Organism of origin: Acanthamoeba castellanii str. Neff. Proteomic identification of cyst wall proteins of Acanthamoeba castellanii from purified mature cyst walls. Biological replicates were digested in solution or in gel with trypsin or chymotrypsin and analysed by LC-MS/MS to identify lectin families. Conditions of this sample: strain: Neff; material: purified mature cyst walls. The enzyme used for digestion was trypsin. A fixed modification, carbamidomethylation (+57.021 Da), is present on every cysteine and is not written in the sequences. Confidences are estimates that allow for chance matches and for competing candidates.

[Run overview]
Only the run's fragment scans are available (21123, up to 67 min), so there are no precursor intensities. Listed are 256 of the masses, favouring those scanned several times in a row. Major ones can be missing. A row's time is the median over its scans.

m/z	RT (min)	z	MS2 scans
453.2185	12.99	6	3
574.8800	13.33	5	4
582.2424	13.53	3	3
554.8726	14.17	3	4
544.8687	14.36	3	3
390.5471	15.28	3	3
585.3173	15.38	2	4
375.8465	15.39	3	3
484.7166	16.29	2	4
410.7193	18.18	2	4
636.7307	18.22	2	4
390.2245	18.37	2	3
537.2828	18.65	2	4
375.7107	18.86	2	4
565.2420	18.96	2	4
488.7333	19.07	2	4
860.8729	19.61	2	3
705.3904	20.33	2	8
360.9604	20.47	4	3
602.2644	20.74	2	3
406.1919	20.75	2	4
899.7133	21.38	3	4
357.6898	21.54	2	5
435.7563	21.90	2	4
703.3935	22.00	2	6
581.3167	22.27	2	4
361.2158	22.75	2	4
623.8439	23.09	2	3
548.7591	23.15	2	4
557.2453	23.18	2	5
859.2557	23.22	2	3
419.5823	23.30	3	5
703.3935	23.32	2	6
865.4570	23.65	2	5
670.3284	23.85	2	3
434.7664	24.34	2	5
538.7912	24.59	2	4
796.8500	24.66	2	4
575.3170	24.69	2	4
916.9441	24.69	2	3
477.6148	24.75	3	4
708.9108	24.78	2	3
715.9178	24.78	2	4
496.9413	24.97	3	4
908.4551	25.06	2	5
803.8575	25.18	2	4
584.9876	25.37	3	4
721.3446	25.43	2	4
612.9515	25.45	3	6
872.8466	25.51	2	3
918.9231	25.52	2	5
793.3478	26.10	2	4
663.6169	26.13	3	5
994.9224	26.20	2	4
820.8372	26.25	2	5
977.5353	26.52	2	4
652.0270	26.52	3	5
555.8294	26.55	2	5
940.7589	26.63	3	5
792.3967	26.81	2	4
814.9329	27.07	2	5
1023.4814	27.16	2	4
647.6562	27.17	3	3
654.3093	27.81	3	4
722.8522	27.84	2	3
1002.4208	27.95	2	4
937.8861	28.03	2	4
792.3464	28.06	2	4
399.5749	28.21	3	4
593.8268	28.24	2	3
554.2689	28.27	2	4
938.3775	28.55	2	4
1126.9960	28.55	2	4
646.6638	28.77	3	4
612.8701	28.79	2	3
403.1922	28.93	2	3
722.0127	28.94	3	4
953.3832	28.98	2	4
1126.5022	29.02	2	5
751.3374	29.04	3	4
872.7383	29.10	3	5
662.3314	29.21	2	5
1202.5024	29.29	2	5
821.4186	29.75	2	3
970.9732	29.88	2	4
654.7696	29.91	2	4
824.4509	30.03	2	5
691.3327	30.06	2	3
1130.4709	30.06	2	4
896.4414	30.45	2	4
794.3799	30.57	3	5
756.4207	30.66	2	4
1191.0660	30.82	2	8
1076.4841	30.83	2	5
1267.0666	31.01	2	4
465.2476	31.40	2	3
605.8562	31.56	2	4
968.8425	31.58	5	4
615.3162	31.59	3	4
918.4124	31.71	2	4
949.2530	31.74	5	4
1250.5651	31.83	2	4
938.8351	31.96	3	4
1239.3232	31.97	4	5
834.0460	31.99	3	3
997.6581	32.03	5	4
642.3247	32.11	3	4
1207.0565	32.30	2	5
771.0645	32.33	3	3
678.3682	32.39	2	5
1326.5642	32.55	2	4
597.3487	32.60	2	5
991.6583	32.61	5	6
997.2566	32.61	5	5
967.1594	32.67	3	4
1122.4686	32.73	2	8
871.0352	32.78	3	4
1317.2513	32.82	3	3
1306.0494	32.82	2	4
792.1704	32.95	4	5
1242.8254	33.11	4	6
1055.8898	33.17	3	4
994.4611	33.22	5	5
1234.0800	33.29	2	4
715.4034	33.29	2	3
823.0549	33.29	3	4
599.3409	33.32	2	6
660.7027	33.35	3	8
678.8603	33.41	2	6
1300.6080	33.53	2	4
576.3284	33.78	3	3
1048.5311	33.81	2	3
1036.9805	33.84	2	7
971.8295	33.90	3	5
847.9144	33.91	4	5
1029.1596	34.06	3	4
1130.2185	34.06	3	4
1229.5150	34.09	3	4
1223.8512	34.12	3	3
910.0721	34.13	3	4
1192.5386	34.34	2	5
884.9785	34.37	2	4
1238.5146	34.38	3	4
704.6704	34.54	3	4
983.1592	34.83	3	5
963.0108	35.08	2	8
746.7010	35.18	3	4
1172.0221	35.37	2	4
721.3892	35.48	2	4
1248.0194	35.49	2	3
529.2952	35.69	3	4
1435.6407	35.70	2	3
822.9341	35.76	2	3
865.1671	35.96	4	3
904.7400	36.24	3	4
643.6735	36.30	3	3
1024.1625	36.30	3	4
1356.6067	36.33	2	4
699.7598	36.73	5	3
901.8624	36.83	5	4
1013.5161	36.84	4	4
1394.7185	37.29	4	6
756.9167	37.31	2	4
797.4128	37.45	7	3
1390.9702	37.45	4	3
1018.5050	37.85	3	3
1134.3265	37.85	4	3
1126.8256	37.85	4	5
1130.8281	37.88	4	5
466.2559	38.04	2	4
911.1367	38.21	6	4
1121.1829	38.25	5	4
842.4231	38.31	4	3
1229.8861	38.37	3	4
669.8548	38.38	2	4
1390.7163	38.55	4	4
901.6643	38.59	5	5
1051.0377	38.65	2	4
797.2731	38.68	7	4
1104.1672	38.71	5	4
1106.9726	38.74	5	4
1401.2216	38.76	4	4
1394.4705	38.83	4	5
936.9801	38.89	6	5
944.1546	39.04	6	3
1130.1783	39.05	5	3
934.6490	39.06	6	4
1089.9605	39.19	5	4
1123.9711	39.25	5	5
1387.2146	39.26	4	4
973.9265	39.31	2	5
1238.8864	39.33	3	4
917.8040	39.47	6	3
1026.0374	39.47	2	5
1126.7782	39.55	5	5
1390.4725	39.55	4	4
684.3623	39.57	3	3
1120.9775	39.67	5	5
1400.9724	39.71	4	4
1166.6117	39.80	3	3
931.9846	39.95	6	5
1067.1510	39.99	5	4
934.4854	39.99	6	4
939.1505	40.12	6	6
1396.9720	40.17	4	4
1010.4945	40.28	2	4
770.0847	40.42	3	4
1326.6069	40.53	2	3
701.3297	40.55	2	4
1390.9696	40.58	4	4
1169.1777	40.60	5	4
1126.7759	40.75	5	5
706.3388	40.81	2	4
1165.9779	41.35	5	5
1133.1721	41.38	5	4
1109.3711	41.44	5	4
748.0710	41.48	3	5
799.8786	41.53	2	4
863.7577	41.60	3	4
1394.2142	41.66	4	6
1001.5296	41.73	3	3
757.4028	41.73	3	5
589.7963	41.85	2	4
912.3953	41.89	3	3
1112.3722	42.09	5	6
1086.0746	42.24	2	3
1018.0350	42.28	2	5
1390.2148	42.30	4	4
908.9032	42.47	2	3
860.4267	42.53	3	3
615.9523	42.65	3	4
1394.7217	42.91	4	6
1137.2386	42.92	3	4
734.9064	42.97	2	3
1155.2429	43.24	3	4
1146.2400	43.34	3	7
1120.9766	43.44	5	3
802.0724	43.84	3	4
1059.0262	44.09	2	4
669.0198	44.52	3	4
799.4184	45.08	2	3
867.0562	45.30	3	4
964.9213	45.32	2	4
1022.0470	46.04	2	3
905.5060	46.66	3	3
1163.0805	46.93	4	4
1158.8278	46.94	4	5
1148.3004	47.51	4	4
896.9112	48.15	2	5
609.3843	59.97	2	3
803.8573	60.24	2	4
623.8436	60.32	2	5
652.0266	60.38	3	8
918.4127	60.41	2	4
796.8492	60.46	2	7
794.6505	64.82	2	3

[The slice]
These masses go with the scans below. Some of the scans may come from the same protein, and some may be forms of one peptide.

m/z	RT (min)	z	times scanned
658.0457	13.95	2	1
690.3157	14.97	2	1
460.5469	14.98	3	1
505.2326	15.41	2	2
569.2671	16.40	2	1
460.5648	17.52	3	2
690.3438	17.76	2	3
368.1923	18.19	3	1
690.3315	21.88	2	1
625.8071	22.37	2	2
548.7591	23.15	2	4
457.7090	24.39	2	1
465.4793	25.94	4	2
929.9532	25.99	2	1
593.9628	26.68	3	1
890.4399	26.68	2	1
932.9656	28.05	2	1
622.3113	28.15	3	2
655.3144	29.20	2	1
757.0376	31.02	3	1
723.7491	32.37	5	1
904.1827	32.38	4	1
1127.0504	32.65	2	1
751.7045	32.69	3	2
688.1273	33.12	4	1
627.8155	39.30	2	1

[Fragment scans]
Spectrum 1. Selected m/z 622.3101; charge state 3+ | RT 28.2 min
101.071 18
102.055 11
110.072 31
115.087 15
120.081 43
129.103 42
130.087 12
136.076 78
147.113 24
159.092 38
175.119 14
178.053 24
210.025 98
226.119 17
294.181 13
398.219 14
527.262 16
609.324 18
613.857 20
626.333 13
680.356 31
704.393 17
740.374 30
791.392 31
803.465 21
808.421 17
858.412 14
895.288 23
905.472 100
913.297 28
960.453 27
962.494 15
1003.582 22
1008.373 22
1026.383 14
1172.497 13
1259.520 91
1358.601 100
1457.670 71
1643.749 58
Ion assignments: imm(Q) (101.071), imm(E) (102.055), imm(H) (110.072), imm(F) (120.081), y1-18 (129.103), y1-17 (130.087), imm(Y) (136.076), y1 (147.113), y2 (294.181), b3 (398.219), b4 (527.262), y5 (609.324), b5 (626.333), y6 (680.356), b6 (740.374), y7-17 (791.392), y7 (808.421), y8 (905.472), b8 (960.453), y9 (962.494)
Shortlist:
1. LFHEVNYGPQADSLFK - 0.99
From: Uncharacterized protein (ACA1_355970, L8H9Y4)

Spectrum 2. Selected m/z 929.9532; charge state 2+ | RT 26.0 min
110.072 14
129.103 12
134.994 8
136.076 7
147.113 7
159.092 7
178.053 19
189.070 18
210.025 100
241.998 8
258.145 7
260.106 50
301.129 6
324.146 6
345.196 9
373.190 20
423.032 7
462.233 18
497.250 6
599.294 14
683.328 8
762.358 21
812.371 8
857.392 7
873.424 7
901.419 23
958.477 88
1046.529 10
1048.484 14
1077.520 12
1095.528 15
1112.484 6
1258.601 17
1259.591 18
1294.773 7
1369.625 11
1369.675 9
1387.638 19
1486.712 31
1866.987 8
Ion assignments: imm(H) (110.072), y1-18 (129.103), imm(Y) (136.076), y1 (147.113), imm(W) (159.092), b2 (189.070), y2-18 (258.145), b3 (260.106), YH internal (301.129), HW internal (324.146), a4 (345.196), b4 (373.190), y3 (462.233), YHPV internal (497.250), y4 (599.294), PVYHW internal (683.328), y5 (762.358), PVYHWE internal (812.371), a8 (873.424), b8 (901.419), y7 (958.477), y8-18 (1077.520), y8 (1095.528), y9 (1258.601), y10-18 (1369.625), y10 (1387.638), y11 (1486.712)
Shortlist:
1. GMALVEYHPVYHWEK - 0.99
From: Uncharacterized protein (ACA1_355970, L8H9Y4)

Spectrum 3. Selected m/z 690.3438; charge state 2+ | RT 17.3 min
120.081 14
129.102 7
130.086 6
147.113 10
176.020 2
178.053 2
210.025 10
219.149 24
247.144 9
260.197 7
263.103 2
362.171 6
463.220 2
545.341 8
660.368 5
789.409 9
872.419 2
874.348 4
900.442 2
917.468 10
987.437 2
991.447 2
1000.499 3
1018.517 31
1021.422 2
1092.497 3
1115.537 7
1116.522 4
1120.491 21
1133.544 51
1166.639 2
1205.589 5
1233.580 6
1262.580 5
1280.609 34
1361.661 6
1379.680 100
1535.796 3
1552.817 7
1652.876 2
Ion assignments: imm(F) (120.081), y1-18 (129.102), y1-17 (130.086), y1 (147.113), a2 (219.149), b2 (247.144), y2 (260.197), FD internal (263.103), b3 (362.171), b4 (463.220), y4 (545.341), y5 (660.368), y6 (789.409), y7-17 (900.442), y7 (917.468), b8 (991.447), y8-18 (1000.499), y8 (1018.517), a9 (1092.497), y9-18 (1115.537), y9-17 (1116.522), b9 (1120.491), y9 (1133.544), b10 (1233.580), y10 (1280.609), precursor (1379.680)
Shortlist:
1. VFDTQEDREIK - 0.99
From: Uncharacterized protein (ACA1_355970, L8H9Y4)

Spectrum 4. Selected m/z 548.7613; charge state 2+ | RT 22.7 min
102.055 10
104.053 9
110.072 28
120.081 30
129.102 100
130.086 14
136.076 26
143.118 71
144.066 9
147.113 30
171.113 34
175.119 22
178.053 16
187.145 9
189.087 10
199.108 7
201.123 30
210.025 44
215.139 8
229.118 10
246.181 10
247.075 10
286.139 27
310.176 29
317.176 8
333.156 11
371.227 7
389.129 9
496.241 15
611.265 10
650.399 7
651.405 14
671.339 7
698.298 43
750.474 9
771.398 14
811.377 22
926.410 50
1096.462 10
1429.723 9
Ion assignments: y1-18 (129.102), y1-17 (130.086), imm(Y) (136.076), a2 (143.118), y1 (147.113), b2 (171.113), LS internal (201.123), LD internal (229.118), b3 (286.139), y2 (310.176), SDAD internal (389.129), y4 (496.241), y5 (611.265), y6 (698.298), y7 (811.377), y8 (926.410)
Shortlist:
1. GLDLSDADYK - 0.99
From: Uncharacterized protein (ACA1_355970, L8H9Y4)

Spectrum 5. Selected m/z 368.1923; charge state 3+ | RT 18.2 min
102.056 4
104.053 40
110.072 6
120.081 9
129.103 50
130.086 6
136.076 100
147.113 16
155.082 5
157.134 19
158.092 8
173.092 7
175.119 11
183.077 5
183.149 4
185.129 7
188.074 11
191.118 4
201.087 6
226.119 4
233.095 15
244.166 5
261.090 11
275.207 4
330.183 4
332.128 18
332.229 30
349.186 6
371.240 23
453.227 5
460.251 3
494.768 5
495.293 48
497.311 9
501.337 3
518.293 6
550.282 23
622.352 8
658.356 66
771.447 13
Ion assignments: imm(E) (102.056), imm(M) (104.053), y1-18 (129.103), y1-17 (130.086), imm(Y) (136.076), y1 (147.113), AL-28 internal (157.134), EA-28 internal (173.092), EA-18 internal (183.077), AL internal (185.129), EA internal (201.087), a2 (233.095), b2 (261.090), y2 (275.207), b3 (332.128), y3 (332.229), YGK internal (349.186), y4 (495.293), y5 (658.356), y6 (771.447)
Shortlist:
1. MEALYYGKK - 0.99
From: Uncharacterized protein (ACA1_355970, L8H9Y4)

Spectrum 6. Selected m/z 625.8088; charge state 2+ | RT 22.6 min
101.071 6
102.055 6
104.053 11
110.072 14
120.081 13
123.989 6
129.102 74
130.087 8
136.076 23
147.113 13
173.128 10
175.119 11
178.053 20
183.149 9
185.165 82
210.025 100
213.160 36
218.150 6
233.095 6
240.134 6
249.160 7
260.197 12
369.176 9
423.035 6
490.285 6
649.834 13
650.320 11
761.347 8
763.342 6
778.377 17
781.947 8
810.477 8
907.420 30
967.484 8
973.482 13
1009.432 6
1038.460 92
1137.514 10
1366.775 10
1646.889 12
Ion assignments: imm(Q) (101.071), imm(E) (102.055), imm(M) (104.053), a2 (185.165), b2 (213.160), y2 (260.197), y4 (490.285), y5 (650.320), y6 (778.377), y7 (907.420), y8 (1038.460)
Shortlist:
1. LVMEQCTEKL - 0.99
From: Uncharacterized protein (ACA1_355970, L8H9Y4)

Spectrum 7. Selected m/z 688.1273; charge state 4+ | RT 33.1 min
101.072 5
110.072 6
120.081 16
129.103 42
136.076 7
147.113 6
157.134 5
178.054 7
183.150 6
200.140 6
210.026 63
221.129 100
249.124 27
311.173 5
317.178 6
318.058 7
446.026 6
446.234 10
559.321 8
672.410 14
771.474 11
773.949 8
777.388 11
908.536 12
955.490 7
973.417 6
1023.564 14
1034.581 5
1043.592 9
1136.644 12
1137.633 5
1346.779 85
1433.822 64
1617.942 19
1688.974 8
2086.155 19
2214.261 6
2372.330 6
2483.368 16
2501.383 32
Ion assignments: imm(Q) (101.072), imm(H) (110.072), imm(F) (120.081), y1-18 (129.103), y1 (147.113), AK internal (200.140), a2 (221.129), b2 (249.124), PVN internal (311.173), y5 (446.234), y6 (559.321), y7 (672.410), y8 (771.474), y15^2 (773.949), y9 (908.536), y10 (1023.564), y21-18^2 (1034.581), y21^2 (1043.592), y11 (1136.644), y13 (1346.779), y14 (1433.822), y16 (1617.942), y17 (1688.974), y21 (2086.155), y22 (2214.261), y24 (2372.330), y25-18 (2483.368), y25 (2501.383)
Shortlist:
1. TFESAKPVNSAAISPILDHVLLGGGQK - 0.99
From: Eukaryotic translation initiation factor 3 subunit I (ACA1_198530, L8H325)

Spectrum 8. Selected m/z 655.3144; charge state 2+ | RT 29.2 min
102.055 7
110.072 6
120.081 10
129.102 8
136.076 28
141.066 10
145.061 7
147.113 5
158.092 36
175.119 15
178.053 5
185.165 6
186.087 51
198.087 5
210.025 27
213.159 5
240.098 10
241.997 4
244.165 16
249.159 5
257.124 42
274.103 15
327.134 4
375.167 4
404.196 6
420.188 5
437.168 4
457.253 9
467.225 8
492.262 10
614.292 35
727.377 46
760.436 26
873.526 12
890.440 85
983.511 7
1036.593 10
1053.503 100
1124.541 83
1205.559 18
Ion assignments: imm(E) (102.055), imm(F) (120.081), imm(Y) (136.076), a2 (158.092), y1 (175.119), b2 (186.087), b3-17 (240.098), b3 (257.124), YY internal (327.134), b4 (420.188), y3 (467.225), y4 (614.292), y5 (727.377), y6 (890.440), y7 (1053.503), y8 (1124.541)
Shortlist:
1. NAAYYIFYER - 0.99
From: Uncharacterized protein (ACA1_355970, L8H9Y4)

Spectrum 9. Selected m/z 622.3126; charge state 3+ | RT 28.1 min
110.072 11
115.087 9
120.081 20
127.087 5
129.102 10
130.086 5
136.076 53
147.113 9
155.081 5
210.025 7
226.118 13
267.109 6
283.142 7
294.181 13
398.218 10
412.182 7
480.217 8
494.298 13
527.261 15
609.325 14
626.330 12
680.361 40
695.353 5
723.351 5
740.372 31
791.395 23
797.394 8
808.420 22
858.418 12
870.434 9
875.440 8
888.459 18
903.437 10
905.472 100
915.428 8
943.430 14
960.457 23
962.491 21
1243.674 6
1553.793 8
Same precursor as scan 1 and at about the same time. Shared peaks include that scan's b8, y1, y2, y5, y6, y7, y8 and y9.
Ion assignments: imm(H) (110.072), imm(F) (120.081), GP-28 internal (127.087), y1-18 (129.102), y1-17 (130.086), imm(Y) (136.076), y1 (147.113), GP internal (155.081), PQ internal (226.118), HE internal (267.109), GPQ internal (283.142), y2 (294.181), b3 (398.218), PQAD internal (412.182), HEVN internal (480.217), y4 (494.298), b4 (527.261), y5 (609.325), b5 (626.330), y6 (680.361), b6-17 (723.351), b6 (740.372), y7-17 (791.395), y7 (808.420), a7 (875.440), b7 (903.437), y8 (905.472), b8-17 (943.430), b8 (960.457), y9 (962.491)
Shortlist:
1. LFHEVNYGPQADSLFK - 0.99
From: Uncharacterized protein (ACA1_355970, L8H9Y4)

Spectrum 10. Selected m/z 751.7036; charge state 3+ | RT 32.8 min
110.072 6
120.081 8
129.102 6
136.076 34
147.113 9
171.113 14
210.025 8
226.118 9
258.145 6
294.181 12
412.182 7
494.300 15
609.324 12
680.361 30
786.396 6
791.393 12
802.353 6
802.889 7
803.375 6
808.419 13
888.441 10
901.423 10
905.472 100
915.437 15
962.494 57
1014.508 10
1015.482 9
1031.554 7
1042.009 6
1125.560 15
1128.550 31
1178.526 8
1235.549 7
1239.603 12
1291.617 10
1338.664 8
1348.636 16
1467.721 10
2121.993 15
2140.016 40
Compared with scan 9, the neutral mass is about 388.17 Da heavier. The peaks in common include that scan's y1, y2, y4, y5, y6, y7, y8 and y9. Shifted by that mass: that scan's b3 to 786.396 (b7 here), b4 to 915.437 (b8 here), b5 to 1014.508 (b9 here), b6 to 1128.550 (b10 here), b7 to 1291.617 (b11 here).
Ion assignments: imm(H) (110.072), imm(F) (120.081), y1-18 (129.102), imm(Y) (136.076), y1 (147.113), b2 (171.113), PQ internal (226.118), b3 (258.145), y2 (294.181), PQAD internal (412.182), y4 (494.300), y5 (609.324), y6 (680.361), b7 (786.396), y7-17 (791.393), y14^2 (802.889), y7 (808.419), y8-17 (888.441), y8 (905.472), b8 (915.437), y9 (962.494), b9 (1014.508), y18^2 (1042.009), y10 (1125.560), b10 (1128.550), y11 (1239.603), b11 (1291.617), y12 (1338.664), b12 (1348.636), y13 (1467.721), y19-18 (2121.993), y19 (2140.016)
Shortlist:
1. IGSMLFHEVNYGPQADSLFK - 0.99
From: Uncharacterized protein (ACA1_355970, L8H9Y4)

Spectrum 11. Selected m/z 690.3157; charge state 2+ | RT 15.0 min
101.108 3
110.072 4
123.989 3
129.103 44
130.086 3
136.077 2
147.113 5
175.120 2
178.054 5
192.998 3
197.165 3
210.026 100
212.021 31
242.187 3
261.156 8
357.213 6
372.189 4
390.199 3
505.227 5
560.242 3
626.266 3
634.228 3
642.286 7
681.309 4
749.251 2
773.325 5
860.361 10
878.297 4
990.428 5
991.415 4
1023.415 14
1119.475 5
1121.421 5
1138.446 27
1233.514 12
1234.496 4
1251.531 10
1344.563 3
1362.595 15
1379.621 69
Ion assignments: a1 (101.108), imm(H) (110.072), y1-18 (129.103), y1-17 (130.086), imm(Y) (136.077), y1 (147.113), b2 (242.187), y2 (261.156), b3 (357.213), y3-18 (372.189), y3 (390.199), y4 (505.227), b9^2 (560.242), y10^2 (626.266), y5 (642.286), precursor-18^2 (681.309), y6 (773.325), y7 (860.361), b8 (990.428), y8 (1023.415), b9 (1119.475), y9-17 (1121.421), y9 (1138.446), b10 (1233.514), y10-17 (1234.496), y10 (1251.531), precursor (1379.621)
Shortlist:
1. KLDYSMHDENK - 0.99
From: Uncharacterized protein (ACA1_355970, L8H9Y4)

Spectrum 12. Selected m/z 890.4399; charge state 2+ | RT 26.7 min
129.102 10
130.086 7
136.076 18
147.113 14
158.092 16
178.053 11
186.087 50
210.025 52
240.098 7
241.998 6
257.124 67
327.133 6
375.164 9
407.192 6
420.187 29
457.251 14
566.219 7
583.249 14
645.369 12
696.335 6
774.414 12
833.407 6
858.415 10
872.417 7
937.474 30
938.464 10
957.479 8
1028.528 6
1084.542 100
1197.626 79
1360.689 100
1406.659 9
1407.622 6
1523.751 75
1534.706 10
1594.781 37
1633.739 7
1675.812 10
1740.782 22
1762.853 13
Relative to scan 8, the neutral mass is about 470.25 Da heavier. Recurring here: scan 8's b2, b3 and b4. Moved by the same mass: that scan's y1 to 645.369 (y5 here), y3 to 937.474 (y7 here), y4 to 1084.542 (y8 here), y5 to 1197.626 (y9 here), y6 to 1360.689 (y10 here).
Ion assignments: y1-18 (129.102), y1-17 (130.086), imm(Y) (136.076), y1 (147.113), a2 (158.092), b2 (186.087), b3-17 (240.098), b3 (257.124), YY internal (327.133), b4 (420.187), b5-17 (566.219), b5 (583.249), y5 (645.369), b6 (696.335), y6 (774.414), y7 (937.474), y8 (1084.542), y9 (1197.626), y10 (1360.689), y11 (1523.751), b12 (1534.706), y12 (1594.781)
Shortlist:
1. NAAYYIFYERDQVK - 0.99
From: Uncharacterized protein (ACA1_355970, L8H9Y4)

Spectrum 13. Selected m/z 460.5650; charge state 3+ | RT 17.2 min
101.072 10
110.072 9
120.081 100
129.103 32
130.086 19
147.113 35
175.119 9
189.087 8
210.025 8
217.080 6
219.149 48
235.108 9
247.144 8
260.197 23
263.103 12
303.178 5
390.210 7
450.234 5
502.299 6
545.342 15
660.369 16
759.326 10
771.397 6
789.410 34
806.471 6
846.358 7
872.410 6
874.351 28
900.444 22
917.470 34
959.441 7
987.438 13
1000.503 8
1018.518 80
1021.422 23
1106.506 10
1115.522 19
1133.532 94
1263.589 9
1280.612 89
Same neutral mass as scan 3, in a different charge state and at about the same time. Recurring here: that scan's y1, y2, y4, y5, y6, y7, y8 and y10.
Ion assignments: imm(Q) (101.072), imm(F) (120.081), y1-18 (129.103), y1-17 (130.086), y1 (147.113), DT-28 internal (189.087), DT internal (217.080), a2 (219.149), FD-28 internal (235.108), b2 (247.144), y2 (260.197), FD internal (263.103), y7-18^2 (450.234), y4 (545.342), y5 (660.369), y6-18 (771.397), y6 (789.410), y7-17 (900.444), y7 (917.470), y8-18 (1000.503), y8 (1018.518), y10-17 (1263.589), y10 (1280.612)
Shortlist:
1. VFDTQEDREIK - 0.99
From: Uncharacterized protein (ACA1_355970, L8H9Y4)

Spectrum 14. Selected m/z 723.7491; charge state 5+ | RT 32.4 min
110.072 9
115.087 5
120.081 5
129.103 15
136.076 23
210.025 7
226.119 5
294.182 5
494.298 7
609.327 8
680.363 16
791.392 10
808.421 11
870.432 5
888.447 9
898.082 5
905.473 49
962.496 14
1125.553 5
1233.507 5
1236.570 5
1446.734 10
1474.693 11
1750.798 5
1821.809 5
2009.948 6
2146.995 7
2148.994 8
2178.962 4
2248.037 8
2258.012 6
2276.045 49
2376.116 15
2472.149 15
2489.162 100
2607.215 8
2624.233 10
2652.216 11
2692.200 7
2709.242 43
Ion assignments: imm(H) (110.072), imm(F) (120.081), y1-18 (129.103), imm(Y) (136.076), PQ internal (226.119), y2 (294.182), y4 (494.298), y5 (609.327), y6 (680.363), y7-17 (791.392), y7 (808.421), y8-17 (888.447), y8 (905.473), y9 (962.496), y10 (1125.553), b21-17^2 (1236.570), b12 (1474.693), b17 (2009.948), b18 (2146.995), b19 (2276.045), b21-17 (2472.149), b21 (2489.162), a22 (2624.233), b22 (2652.216), b23-17 (2692.200), b23 (2709.242)
Shortlist:
1. KLDYSMHDENKIGSMLFHEVNYGPQADSLFK with an M+1 precursor - 0.90
From: Uncharacterized protein (ACA1_355970, L8H9Y4)

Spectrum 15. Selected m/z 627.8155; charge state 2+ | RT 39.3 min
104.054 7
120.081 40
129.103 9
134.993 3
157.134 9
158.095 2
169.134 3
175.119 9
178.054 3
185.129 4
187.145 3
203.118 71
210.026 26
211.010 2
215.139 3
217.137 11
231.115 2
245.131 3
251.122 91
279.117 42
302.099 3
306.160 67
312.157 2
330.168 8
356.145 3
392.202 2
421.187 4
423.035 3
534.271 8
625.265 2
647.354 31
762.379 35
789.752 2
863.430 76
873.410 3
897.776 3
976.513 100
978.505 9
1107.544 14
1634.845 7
Ion assignments: imm(M) (104.054), imm(F) (120.081), y1 (175.119), LT-28 internal (187.145), LT internal (215.139), ML-28 internal (217.137), ML internal (245.131), a2 (251.122), b2 (279.117), y2 (306.160), LTD-18 internal (312.157), LTD internal (330.168), b3 (392.202), y3 (421.187), y4 (534.271), y5 (647.354), y6 (762.379), y7 (863.430), y8 (976.513)
Shortlist:
1. FMLTDLIDMR - 0.99
From: MIF4G domain containing protein (ACA1_216390, L8GQI1)

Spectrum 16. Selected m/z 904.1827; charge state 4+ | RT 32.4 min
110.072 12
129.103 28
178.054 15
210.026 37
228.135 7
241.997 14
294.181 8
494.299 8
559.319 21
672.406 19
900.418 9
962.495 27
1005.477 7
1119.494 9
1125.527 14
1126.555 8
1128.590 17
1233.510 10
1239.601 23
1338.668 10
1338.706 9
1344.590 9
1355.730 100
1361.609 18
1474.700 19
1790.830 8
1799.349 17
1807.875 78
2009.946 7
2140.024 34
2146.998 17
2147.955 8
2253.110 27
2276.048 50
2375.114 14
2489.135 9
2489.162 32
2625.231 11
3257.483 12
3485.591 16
Relative to scan 10, this peptide measures about 1360.61 Da heavier. The peaks in common include that scan's y2, y4, y9, y11, y12 and y19. Shifted by that mass: that scan's b7 to 2146.998 (b18 here), b8 to 2276.048 (b19 here), b9 to 2375.114 (b20 here), b10 to 2489.162 (b21 here).
Ion assignments: imm(H) (110.072), y1-18 (129.103), y2 (294.181), y4 (494.299), y9 (962.495), b17^2 (1005.477), b10 (1233.510), y11 (1239.601), y12 (1338.668), b11-17 (1344.590), b11 (1361.609), b12 (1474.700), b17 (2009.946), y19 (2140.024), b18 (2146.998), y20 (2253.110), b19 (2276.048), b20 (2375.114), b21 (2489.162), y28 (3257.483), y30 (3485.591)
Shortlist:
1. KLDYSMHDENKIGSMLFHEVNYGPQADSLFK - 0.90
From: Uncharacterized protein (ACA1_355970, L8H9Y4)

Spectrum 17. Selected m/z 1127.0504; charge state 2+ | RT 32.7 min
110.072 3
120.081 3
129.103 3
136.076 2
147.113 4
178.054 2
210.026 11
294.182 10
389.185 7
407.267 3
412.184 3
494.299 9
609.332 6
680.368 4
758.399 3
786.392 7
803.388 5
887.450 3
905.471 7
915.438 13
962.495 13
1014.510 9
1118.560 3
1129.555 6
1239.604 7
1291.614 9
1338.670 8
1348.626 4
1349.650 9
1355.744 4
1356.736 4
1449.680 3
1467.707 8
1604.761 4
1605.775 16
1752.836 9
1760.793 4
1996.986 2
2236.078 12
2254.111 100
The same neutral mass as scan 10, at another charge and at about the same time. The peaks in common include scan 10's y4, y5, y6, y8, y9, y11, y12 and y13.
Ion assignments: imm(H) (110.072), imm(F) (120.081), y1-18 (129.103), imm(Y) (136.076), y1 (147.113), y2 (294.182), b4 (389.185), y3 (407.267), PQAD internal (412.184), y4 (494.299), y5 (609.332), y6 (680.368), a7 (758.399), b7 (786.392), y8-18 (887.450), y8 (905.471), b8 (915.438), y9 (962.495), b9 (1014.510), y11 (1239.604), b11 (1291.614), y12 (1338.670), b12 (1348.626), y13-18 (1449.680), y13 (1467.707), y14 (1604.761)
Shortlist:
1. IGSMLFHEVNYGPQADSLFK - 0.99
From: Uncharacterized protein (ACA1_355970, L8H9Y4)

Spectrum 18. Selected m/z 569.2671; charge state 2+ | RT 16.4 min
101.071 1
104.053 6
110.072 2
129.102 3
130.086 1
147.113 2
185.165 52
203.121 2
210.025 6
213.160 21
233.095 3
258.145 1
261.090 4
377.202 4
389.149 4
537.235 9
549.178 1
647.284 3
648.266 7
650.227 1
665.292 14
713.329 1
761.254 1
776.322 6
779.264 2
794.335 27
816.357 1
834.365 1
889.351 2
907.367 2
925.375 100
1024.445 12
Relative to scan 6, this peptide measures about 113.08 Da lighter. The peaks in common include that scan's b2. Shifted by that mass: scan 6's y2 to 147.113 (y1 here), y4 to 377.202 (y3 here), y5 to 537.235 (y4 here), y6 to 665.292 (y5 here), y7 to 794.335 (y6 here).
Ion assignments: imm(Q) (101.071), imm(M) (104.053), y1-18 (129.102), y1-17 (130.086), y1 (147.113), a2 (185.165), b2 (213.160), ME-28 internal (233.095), y2-18 (258.145), ME internal (261.090), y3 (377.202), MEQ internal (389.149), y4 (537.235), MEQC internal (549.178), y5-18 (647.284), y5-17 (648.266), y5 (665.292), y6-18 (776.322), y6 (794.335), y7-18 (907.367), y7 (925.375), y8 (1024.445)
Shortlist:
1. LVMEQCTEK - 0.99
From: Uncharacterized protein (ACA1_355970, L8H9Y4)

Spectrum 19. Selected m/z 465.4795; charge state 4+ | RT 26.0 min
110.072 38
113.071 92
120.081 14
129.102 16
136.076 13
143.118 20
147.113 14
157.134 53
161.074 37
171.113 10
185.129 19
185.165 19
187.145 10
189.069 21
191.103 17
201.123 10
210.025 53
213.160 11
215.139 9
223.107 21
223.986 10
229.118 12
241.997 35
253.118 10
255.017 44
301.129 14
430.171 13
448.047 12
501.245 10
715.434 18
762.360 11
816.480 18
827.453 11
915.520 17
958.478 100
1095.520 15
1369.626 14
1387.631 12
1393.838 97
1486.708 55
Same neutral mass as scan 2, at another charge and at about the same time. The peaks in common include scan 2's b2, y1, y5, y7, y10 and y11.
Ion assignments: imm(H) (110.072), y1-18 (129.102), imm(Y) (136.076), y1 (147.113), a2 (161.074), b2 (189.069), y3-17^2 (223.107), EYH internal (430.171), y5 (762.360), y7 (958.478), y10-18 (1369.626), y10 (1387.631), y11 (1486.708)
Shortlist:
1. GMALVEYHPVYHWEK - 0.99
From: Uncharacterized protein (ACA1_355970, L8H9Y4)

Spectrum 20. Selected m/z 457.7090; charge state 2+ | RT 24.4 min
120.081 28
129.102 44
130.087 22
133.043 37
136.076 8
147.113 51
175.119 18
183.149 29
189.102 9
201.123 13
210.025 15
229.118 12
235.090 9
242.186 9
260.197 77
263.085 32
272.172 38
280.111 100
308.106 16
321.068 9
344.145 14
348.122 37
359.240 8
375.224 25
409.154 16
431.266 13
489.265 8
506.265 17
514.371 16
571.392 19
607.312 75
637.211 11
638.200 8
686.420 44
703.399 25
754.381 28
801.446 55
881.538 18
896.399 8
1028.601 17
Ion assignments: imm(F) (120.081), y1-18 (129.102), y1-17 (130.087), a1 (133.043), y1 (147.113), DL-28 internal (201.123), DL internal (229.118), y2-18 (242.186), y2 (260.197), a2 (280.111), b2 (308.106), TMD internal (348.122), y3 (375.224), b3 (409.154), y4 (506.265), y5 (607.312), b5-18 (637.211), y6 (754.381)
Shortlist:
1. CFTMDLK - 0.99
From: Uncharacterized protein (ACA1_355970, L8H9Y4)

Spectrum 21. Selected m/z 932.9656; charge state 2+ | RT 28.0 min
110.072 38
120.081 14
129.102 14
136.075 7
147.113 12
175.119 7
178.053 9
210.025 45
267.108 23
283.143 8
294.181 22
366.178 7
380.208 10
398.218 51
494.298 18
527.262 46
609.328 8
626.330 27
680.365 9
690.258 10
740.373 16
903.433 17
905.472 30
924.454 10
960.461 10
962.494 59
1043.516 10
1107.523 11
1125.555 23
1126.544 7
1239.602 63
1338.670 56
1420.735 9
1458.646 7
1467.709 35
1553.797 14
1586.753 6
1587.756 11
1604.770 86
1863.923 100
Same neutral mass as scan 9, in a different charge state and at about the same time. The peaks in common include that scan's b8, y1, y2, y4, y5, y6, y8 and y9.
Ion assignments: imm(H) (110.072), imm(F) (120.081), y1-18 (129.102), imm(Y) (136.075), y1 (147.113), HE internal (267.108), y2 (294.181), HEV internal (366.178), b3-18 (380.208), b3 (398.218), y4 (494.298), b4 (527.262), y5 (609.328), b5 (626.330), y6 (680.365), b6 (740.373), b7 (903.433), y8 (905.472), precursor-17^2 (924.454), b8 (960.461), y9 (962.494), y10 (1125.555), y11 (1239.602), y12 (1338.670), y13 (1467.709), y14-18 (1586.753), y14-17 (1587.756), y14 (1604.770)
Shortlist:
1. LFHEVNYGPQADSLFK - 0.99
From: Uncharacterized protein (ACA1_355970, L8H9Y4)

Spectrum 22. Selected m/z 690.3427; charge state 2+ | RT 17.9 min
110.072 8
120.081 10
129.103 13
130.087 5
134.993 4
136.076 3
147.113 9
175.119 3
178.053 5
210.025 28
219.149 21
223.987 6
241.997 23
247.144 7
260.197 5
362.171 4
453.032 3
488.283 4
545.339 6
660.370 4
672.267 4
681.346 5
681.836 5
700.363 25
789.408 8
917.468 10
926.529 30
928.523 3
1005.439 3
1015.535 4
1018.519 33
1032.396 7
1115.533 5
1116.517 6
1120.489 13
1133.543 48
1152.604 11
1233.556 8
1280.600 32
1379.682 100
Same precursor as scan 3. Shared peaks include that scan's y2, y4, y5, y6, y7, y8, y9 and y10.
Ion assignments: imm(F) (120.081), y1-18 (129.103), y1-17 (130.087), y1 (147.113), a2 (219.149), b2 (247.144), y2 (260.197), b3 (362.171), y4 (545.339), y5 (660.370), precursor-18^2 (681.346), precursor-17^2 (681.836), y6 (789.408), y7 (917.468), y8 (1018.519), y9-18 (1115.533), y9-17 (1116.517), b9 (1120.489), y9 (1133.543), y10 (1280.600), precursor (1379.682)
Shortlist:
1. VFDTQEDREIK - 0.99
From: Uncharacterized protein (ACA1_355970, L8H9Y4)

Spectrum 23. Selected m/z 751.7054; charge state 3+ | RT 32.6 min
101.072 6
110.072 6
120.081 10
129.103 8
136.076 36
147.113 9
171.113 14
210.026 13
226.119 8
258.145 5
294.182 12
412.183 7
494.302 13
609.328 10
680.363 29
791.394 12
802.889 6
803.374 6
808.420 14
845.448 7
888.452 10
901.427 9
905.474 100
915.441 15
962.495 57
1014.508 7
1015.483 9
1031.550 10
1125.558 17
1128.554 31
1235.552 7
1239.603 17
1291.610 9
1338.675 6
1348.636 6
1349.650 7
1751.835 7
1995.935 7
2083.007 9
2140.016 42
The same precursor as scan 10 and at about the same time. The peaks in common include that scan's y7, y8, y9, y10, y11, y12, y14^2 and y19.
Ion assignments: imm(Q) (101.072), imm(H) (110.072), imm(F) (120.081), y1-18 (129.103), imm(Y) (136.076), y1 (147.113), b2 (171.113), PQ internal (226.119), b3 (258.145), y2 (294.182), PQAD internal (412.183), y4 (494.302), y5 (609.328), y6 (680.363), y7-17 (791.394), y14^2 (802.889), y7 (808.420), y8-17 (888.452), y8 (905.474), b8 (915.441), y9 (962.495), b9 (1014.508), y10 (1125.558), b10 (1128.554), y11 (1239.603), b11 (1291.610), y12 (1338.675), b12 (1348.636), b12+i (1349.650), y15 (1751.835), y18 (2083.007), y19 (2140.016)
Shortlist:
1. IGSMLFHEVNYGPQADSLFK - 0.99
From: Uncharacterized protein (ACA1_355970, L8H9Y4)

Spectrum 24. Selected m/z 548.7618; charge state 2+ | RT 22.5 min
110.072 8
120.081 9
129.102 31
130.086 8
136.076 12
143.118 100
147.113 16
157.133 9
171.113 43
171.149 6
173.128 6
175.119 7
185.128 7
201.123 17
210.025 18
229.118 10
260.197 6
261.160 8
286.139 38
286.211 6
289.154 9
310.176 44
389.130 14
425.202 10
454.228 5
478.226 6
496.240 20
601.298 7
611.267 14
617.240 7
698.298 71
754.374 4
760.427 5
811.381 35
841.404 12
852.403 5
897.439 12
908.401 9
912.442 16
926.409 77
The same precursor as scan 4 and at about the same time. Recurring here: that scan's b3, y1, y2, y4, y5, y6, y7 and y8.
Ion assignments: y1-18 (129.102), y1-17 (130.086), imm(Y) (136.076), a2 (143.118), y1 (147.113), b2 (171.113), LS-28 internal (173.128), LS internal (201.123), LD internal (229.118), b3 (286.139), y2 (310.176), SDAD internal (389.130), y3 (425.202), y4-18 (478.226), y4 (496.240), y5 (611.267), y6 (698.298), y7 (811.381), y8-18 (908.401), y8 (926.409)
Shortlist:
1. GLDLSDADYK - 0.99
From: Uncharacterized protein (ACA1_355970, L8H9Y4)

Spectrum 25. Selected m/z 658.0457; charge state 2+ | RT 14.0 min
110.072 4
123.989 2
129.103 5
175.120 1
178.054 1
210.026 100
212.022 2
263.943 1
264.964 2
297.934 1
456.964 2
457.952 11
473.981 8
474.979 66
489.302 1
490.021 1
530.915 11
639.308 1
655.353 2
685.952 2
Ion assignments: -
Shortlist: none found

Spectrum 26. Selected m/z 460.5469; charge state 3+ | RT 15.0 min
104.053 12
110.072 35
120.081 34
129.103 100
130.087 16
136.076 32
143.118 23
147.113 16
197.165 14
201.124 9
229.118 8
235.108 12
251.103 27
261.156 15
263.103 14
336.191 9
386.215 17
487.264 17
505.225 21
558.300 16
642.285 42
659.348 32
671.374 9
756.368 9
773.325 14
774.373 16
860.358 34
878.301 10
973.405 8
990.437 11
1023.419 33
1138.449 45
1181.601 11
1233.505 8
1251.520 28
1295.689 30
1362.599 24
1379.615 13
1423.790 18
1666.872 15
Same neutral mass as scan 11, in a different charge state and at about the same time. Shared peaks include that scan's y1, y2, y4, y5, y6, y7, y8 and y9.
Ion assignments: imm(M) (104.053), imm(H) (110.072), y1-18 (129.103), y1-17 (130.087), imm(Y) (136.076), y1 (147.113), LD-28 internal (201.124), LD internal (229.118), YS internal (251.103), y2 (261.156), y4 (505.225), y5 (642.285), y6 (773.325), y7 (860.358), b8-17 (973.405), b8 (990.437), y8 (1023.419), y9 (1138.449)
Shortlist:
1. KLDYSMHDENK - 0.99
From: Uncharacterized protein (ACA1_355970, L8H9Y4)

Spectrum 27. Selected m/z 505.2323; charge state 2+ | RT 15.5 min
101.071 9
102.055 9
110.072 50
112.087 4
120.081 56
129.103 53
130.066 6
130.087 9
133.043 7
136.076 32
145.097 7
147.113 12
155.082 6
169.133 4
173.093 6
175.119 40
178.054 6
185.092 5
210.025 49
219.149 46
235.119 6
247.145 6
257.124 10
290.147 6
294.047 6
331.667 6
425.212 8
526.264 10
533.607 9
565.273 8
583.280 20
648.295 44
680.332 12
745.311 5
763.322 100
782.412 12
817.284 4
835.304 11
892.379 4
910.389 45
Compared with scan 22, this peptide measures about 370.22 Da lighter. Recurring here: scan 22's b2. Moved by the same mass: that scan's y4 to 175.119 (y1 here), y5 to 290.147 (y2 here), y8 to 648.295 (y5 here), y9 to 763.322 (y6 here), y10 to 910.389 (y7 here).
Ion assignments: imm(Q) (101.071), imm(E) (102.055), imm(R-17) (112.087), imm(F) (120.081), y1 (175.119), a2 (219.149), b2 (247.145), y2 (290.147), y5 (648.295), y6-18 (745.311), y6 (763.322), y7-18 (892.379), y7 (910.389)
Shortlist:
1. VFDTQEDR - 0.99
From: Uncharacterized protein (ACA1_355970, L8H9Y4)

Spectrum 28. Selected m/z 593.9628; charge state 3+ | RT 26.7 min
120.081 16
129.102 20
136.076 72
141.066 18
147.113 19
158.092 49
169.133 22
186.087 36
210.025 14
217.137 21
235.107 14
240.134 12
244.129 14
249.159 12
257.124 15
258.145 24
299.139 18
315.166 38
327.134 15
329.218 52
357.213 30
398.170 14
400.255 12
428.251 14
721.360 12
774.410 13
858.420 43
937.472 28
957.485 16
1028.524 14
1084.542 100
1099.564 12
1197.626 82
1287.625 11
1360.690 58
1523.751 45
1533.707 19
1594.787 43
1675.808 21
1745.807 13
Same neutral mass as scan 12, at another charge and at about the same time. Shared peaks include that scan's y1, y6, y7, y8, y9, y10, y11 and y12.
Ion assignments: imm(F) (120.081), y1-18 (129.102), imm(Y) (136.076), y1 (147.113), a2 (158.092), b2 (186.087), AY internal (235.107), b3 (257.124), YY-28 internal (299.139), YY internal (327.134), y3-17 (357.213), AYY internal (398.170), y6 (774.410), y7 (937.472), y8 (1084.542), y9 (1197.626), y10 (1360.690), y11 (1523.751), y12 (1594.787)
Shortlist:
1. NAAYYIFYERDQVK - 0.99
From: Uncharacterized protein (ACA1_355970, L8H9Y4)

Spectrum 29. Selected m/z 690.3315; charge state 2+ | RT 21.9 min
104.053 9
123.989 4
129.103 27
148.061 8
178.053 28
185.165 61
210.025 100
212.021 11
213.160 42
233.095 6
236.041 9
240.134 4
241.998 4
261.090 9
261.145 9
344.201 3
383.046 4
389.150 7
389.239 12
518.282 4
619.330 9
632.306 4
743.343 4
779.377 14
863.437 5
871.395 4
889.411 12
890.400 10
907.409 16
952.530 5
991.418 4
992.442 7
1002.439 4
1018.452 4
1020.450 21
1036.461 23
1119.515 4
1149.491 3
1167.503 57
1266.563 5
Against scan 6, this peptide measures about 129.05 Da heavier. Shared peaks include scan 6's b2. Moved by the same mass: scan 6's y2 to 389.239 (y3 here), y4 to 619.330 (y5 here), y7 to 1036.461 (y8 here), y8 to 1167.503 (y9 here).
Ion assignments: imm(M) (104.053), y1 (148.061), a2 (185.165), b2 (213.160), ME-28 internal (233.095), ME internal (261.090), y2 (261.145), b3 (344.201), MEQ internal (389.150), y3 (389.239), y4 (518.282), y5 (619.330), y7-18 (889.411), y7-17 (890.400), b8 (991.418), y8-18 (1018.452), y8 (1036.461), b9 (1119.515), y9-18 (1149.491), y9 (1167.503), y10 (1266.563)
Shortlist:
1. LVMEQCTEKLE - 0.99
From: Uncharacterized protein (ACA1_355970, L8H9Y4)

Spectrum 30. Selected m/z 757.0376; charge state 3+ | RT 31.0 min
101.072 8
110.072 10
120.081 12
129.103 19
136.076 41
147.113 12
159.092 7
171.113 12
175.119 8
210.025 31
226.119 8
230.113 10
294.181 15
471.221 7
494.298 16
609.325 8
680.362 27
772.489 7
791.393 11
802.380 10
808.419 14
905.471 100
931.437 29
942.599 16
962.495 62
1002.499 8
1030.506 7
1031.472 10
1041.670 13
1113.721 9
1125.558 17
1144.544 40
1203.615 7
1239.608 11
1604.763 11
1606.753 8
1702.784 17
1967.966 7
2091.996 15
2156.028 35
Relative to scan 23, this peptide measures about 16.00 Da heavier. Shared peaks include scan 23's y4, y5, y6, y7, y8, y9, y10 and y11. Shifted by that mass: scan 23's b8 to 931.437, b9 to 1030.506, b10 to 1144.544, y19 to 2156.028.
Ion assignments: imm(Q) (101.072), imm(H) (110.072), imm(F) (120.081), y1-18 (129.103), imm(Y) (136.076), y1 (147.113), b2 (171.113), PQ internal (226.119), y2 (294.181), y4 (494.298), y5 (609.325), y6 (680.362), y7-17 (791.393), y7 (808.419), y8 (905.471), b8 (931.437), y9 (962.495), b9 (1030.506), y10 (1125.558), b10 (1144.544), y11 (1239.608), y14 (1604.763), y19 (2156.028)
Shortlist:
1. IGSM(ox)LFHEVNYGPQADSLFK - 0.99
From: Uncharacterized protein (ACA1_355970, L8H9Y4)

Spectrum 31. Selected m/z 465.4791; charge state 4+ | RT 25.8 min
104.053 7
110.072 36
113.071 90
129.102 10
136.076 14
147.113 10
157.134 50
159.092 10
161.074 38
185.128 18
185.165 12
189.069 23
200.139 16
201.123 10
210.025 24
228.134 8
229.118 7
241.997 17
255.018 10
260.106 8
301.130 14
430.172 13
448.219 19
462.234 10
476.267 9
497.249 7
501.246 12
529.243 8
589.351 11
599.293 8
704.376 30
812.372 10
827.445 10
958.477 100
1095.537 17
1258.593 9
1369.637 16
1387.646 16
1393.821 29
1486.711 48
The same precursor as scan 19 and at about the same time. Recurring here: that scan's b2, y1, y7, y10 and y11.
Ion assignments: imm(M) (104.053), imm(H) (110.072), y1-18 (129.102), imm(Y) (136.076), y1 (147.113), AL-28 internal (157.134), imm(W) (159.092), a2 (161.074), AL internal (185.128), b2 (189.069), VE-28 internal (201.123), VE internal (229.118), b3 (260.106), YH internal (301.130), EYH internal (430.172), y3 (462.234), YHPV internal (497.249), VEYH internal (529.243), y4 (599.293), PVYHWE internal (812.372), y7 (958.477), y8 (1095.537), y9 (1258.593), y10-18 (1369.637), y10 (1387.646), y11 (1486.711)
Shortlist:
1. GMALVEYHPVYHWEK - 0.99
From: Uncharacterized protein (ACA1_355970, L8H9Y4)

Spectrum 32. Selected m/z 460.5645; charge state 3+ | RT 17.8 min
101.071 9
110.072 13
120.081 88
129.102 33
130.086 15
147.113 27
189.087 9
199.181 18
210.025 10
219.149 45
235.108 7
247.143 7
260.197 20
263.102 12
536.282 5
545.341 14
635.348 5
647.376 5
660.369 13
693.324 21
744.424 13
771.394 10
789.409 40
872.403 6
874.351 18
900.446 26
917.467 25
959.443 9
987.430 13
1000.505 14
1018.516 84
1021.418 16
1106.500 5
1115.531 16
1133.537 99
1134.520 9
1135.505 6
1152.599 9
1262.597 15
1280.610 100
The same neutral mass as scan 22, at another charge and at about the same time. Shared peaks include that scan's y2, y4, y5, y6, y7, y8, y9 and y10.
Ion assignments: imm(Q) (101.071), imm(F) (120.081), y1-18 (129.102), y1-17 (130.086), y1 (147.113), a2 (219.149), FD-28 internal (235.108), b2 (247.143), y2 (260.197), FD internal (263.102), y4 (545.341), y5 (660.369), y6-18 (771.394), y6 (789.409), y7-17 (900.446), y7 (917.467), y8-18 (1000.505), y8 (1018.516), y9-18 (1115.531), y9 (1133.537), y10-18 (1262.597), y10 (1280.610)
Shortlist:
1. VFDTQEDREIK - 0.99
From: Uncharacterized protein (ACA1_355970, L8H9Y4)

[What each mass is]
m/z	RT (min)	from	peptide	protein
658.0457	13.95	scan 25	unassigned	-
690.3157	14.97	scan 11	KLDYSMHDENK	Uncharacterized protein (L8H9Y4)
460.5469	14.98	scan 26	KLDYSMHDENK	Uncharacterized protein (L8H9Y4)
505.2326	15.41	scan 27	VFDTQEDR	Uncharacterized protein (L8H9Y4)
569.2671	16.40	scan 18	LVMEQCTEK	Uncharacterized protein (L8H9Y4)
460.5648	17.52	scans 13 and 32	VFDTQEDREIK	Uncharacterized protein (L8H9Y4)
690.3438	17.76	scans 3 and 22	VFDTQEDREIK	Uncharacterized protein (L8H9Y4)
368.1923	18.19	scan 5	MEALYYGKK	Uncharacterized protein (L8H9Y4)
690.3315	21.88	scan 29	LVMEQCTEKLE	Uncharacterized protein (L8H9Y4)
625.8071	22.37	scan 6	LVMEQCTEKL	Uncharacterized protein (L8H9Y4)
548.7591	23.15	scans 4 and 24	GLDLSDADYK	Uncharacterized protein (L8H9Y4)
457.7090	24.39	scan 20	CFTMDLK	Uncharacterized protein (L8H9Y4)
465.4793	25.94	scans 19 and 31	GMALVEYHPVYHWEK	Uncharacterized protein (L8H9Y4)
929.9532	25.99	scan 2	GMALVEYHPVYHWEK	Uncharacterized protein (L8H9Y4)
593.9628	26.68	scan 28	NAAYYIFYERDQVK	Uncharacterized protein (L8H9Y4)
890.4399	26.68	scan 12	NAAYYIFYERDQVK	Uncharacterized protein (L8H9Y4)
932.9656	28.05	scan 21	LFHEVNYGPQADSLFK	Uncharacterized protein (L8H9Y4)
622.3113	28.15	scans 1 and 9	LFHEVNYGPQADSLFK	Uncharacterized protein (L8H9Y4)
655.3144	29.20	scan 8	NAAYYIFYER	Uncharacterized protein (L8H9Y4)
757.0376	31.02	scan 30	IGSM(ox)LFHEVNYGPQADSLFK	Uncharacterized protein (L8H9Y4)
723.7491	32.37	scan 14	KLDYSMHDENKIGSMLFHEVNYGPQADSLFK with an M+1 precursor	Uncharacterized protein (L8H9Y4)
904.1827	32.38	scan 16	KLDYSMHDENKIGSMLFHEVNYGPQADSLFK	Uncharacterized protein (L8H9Y4)
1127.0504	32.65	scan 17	IGSMLFHEVNYGPQADSLFK	Uncharacterized protein (L8H9Y4)
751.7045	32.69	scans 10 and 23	IGSMLFHEVNYGPQADSLFK	Uncharacterized protein (L8H9Y4)
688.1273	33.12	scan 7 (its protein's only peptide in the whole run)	TFESAKPVNSAAISPILDHVLLGGGQK	Eukaryotic translation initiation factor 3 subunit I (L8H325) (rests on one peptide)
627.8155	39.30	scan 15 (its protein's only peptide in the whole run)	FMLTDLIDMR	MIF4G domain containing protein (L8GQI1) (rests on one peptide)

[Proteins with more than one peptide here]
- Scans 1, 2, 3, 4, 5, 6, 8, 9, 10, 11, 12, 13, 14, 16, 17, 18, 19, 20, 21, 22, 23, 24, 26, 27, 28, 29, 30, 31 and 32: 15 peptides of Uncharacterized protein (ACA1_355970, L8H9Y4). These scans cover residues 80-109, 115-139, 155-196 and 200-210 of its 229 residues.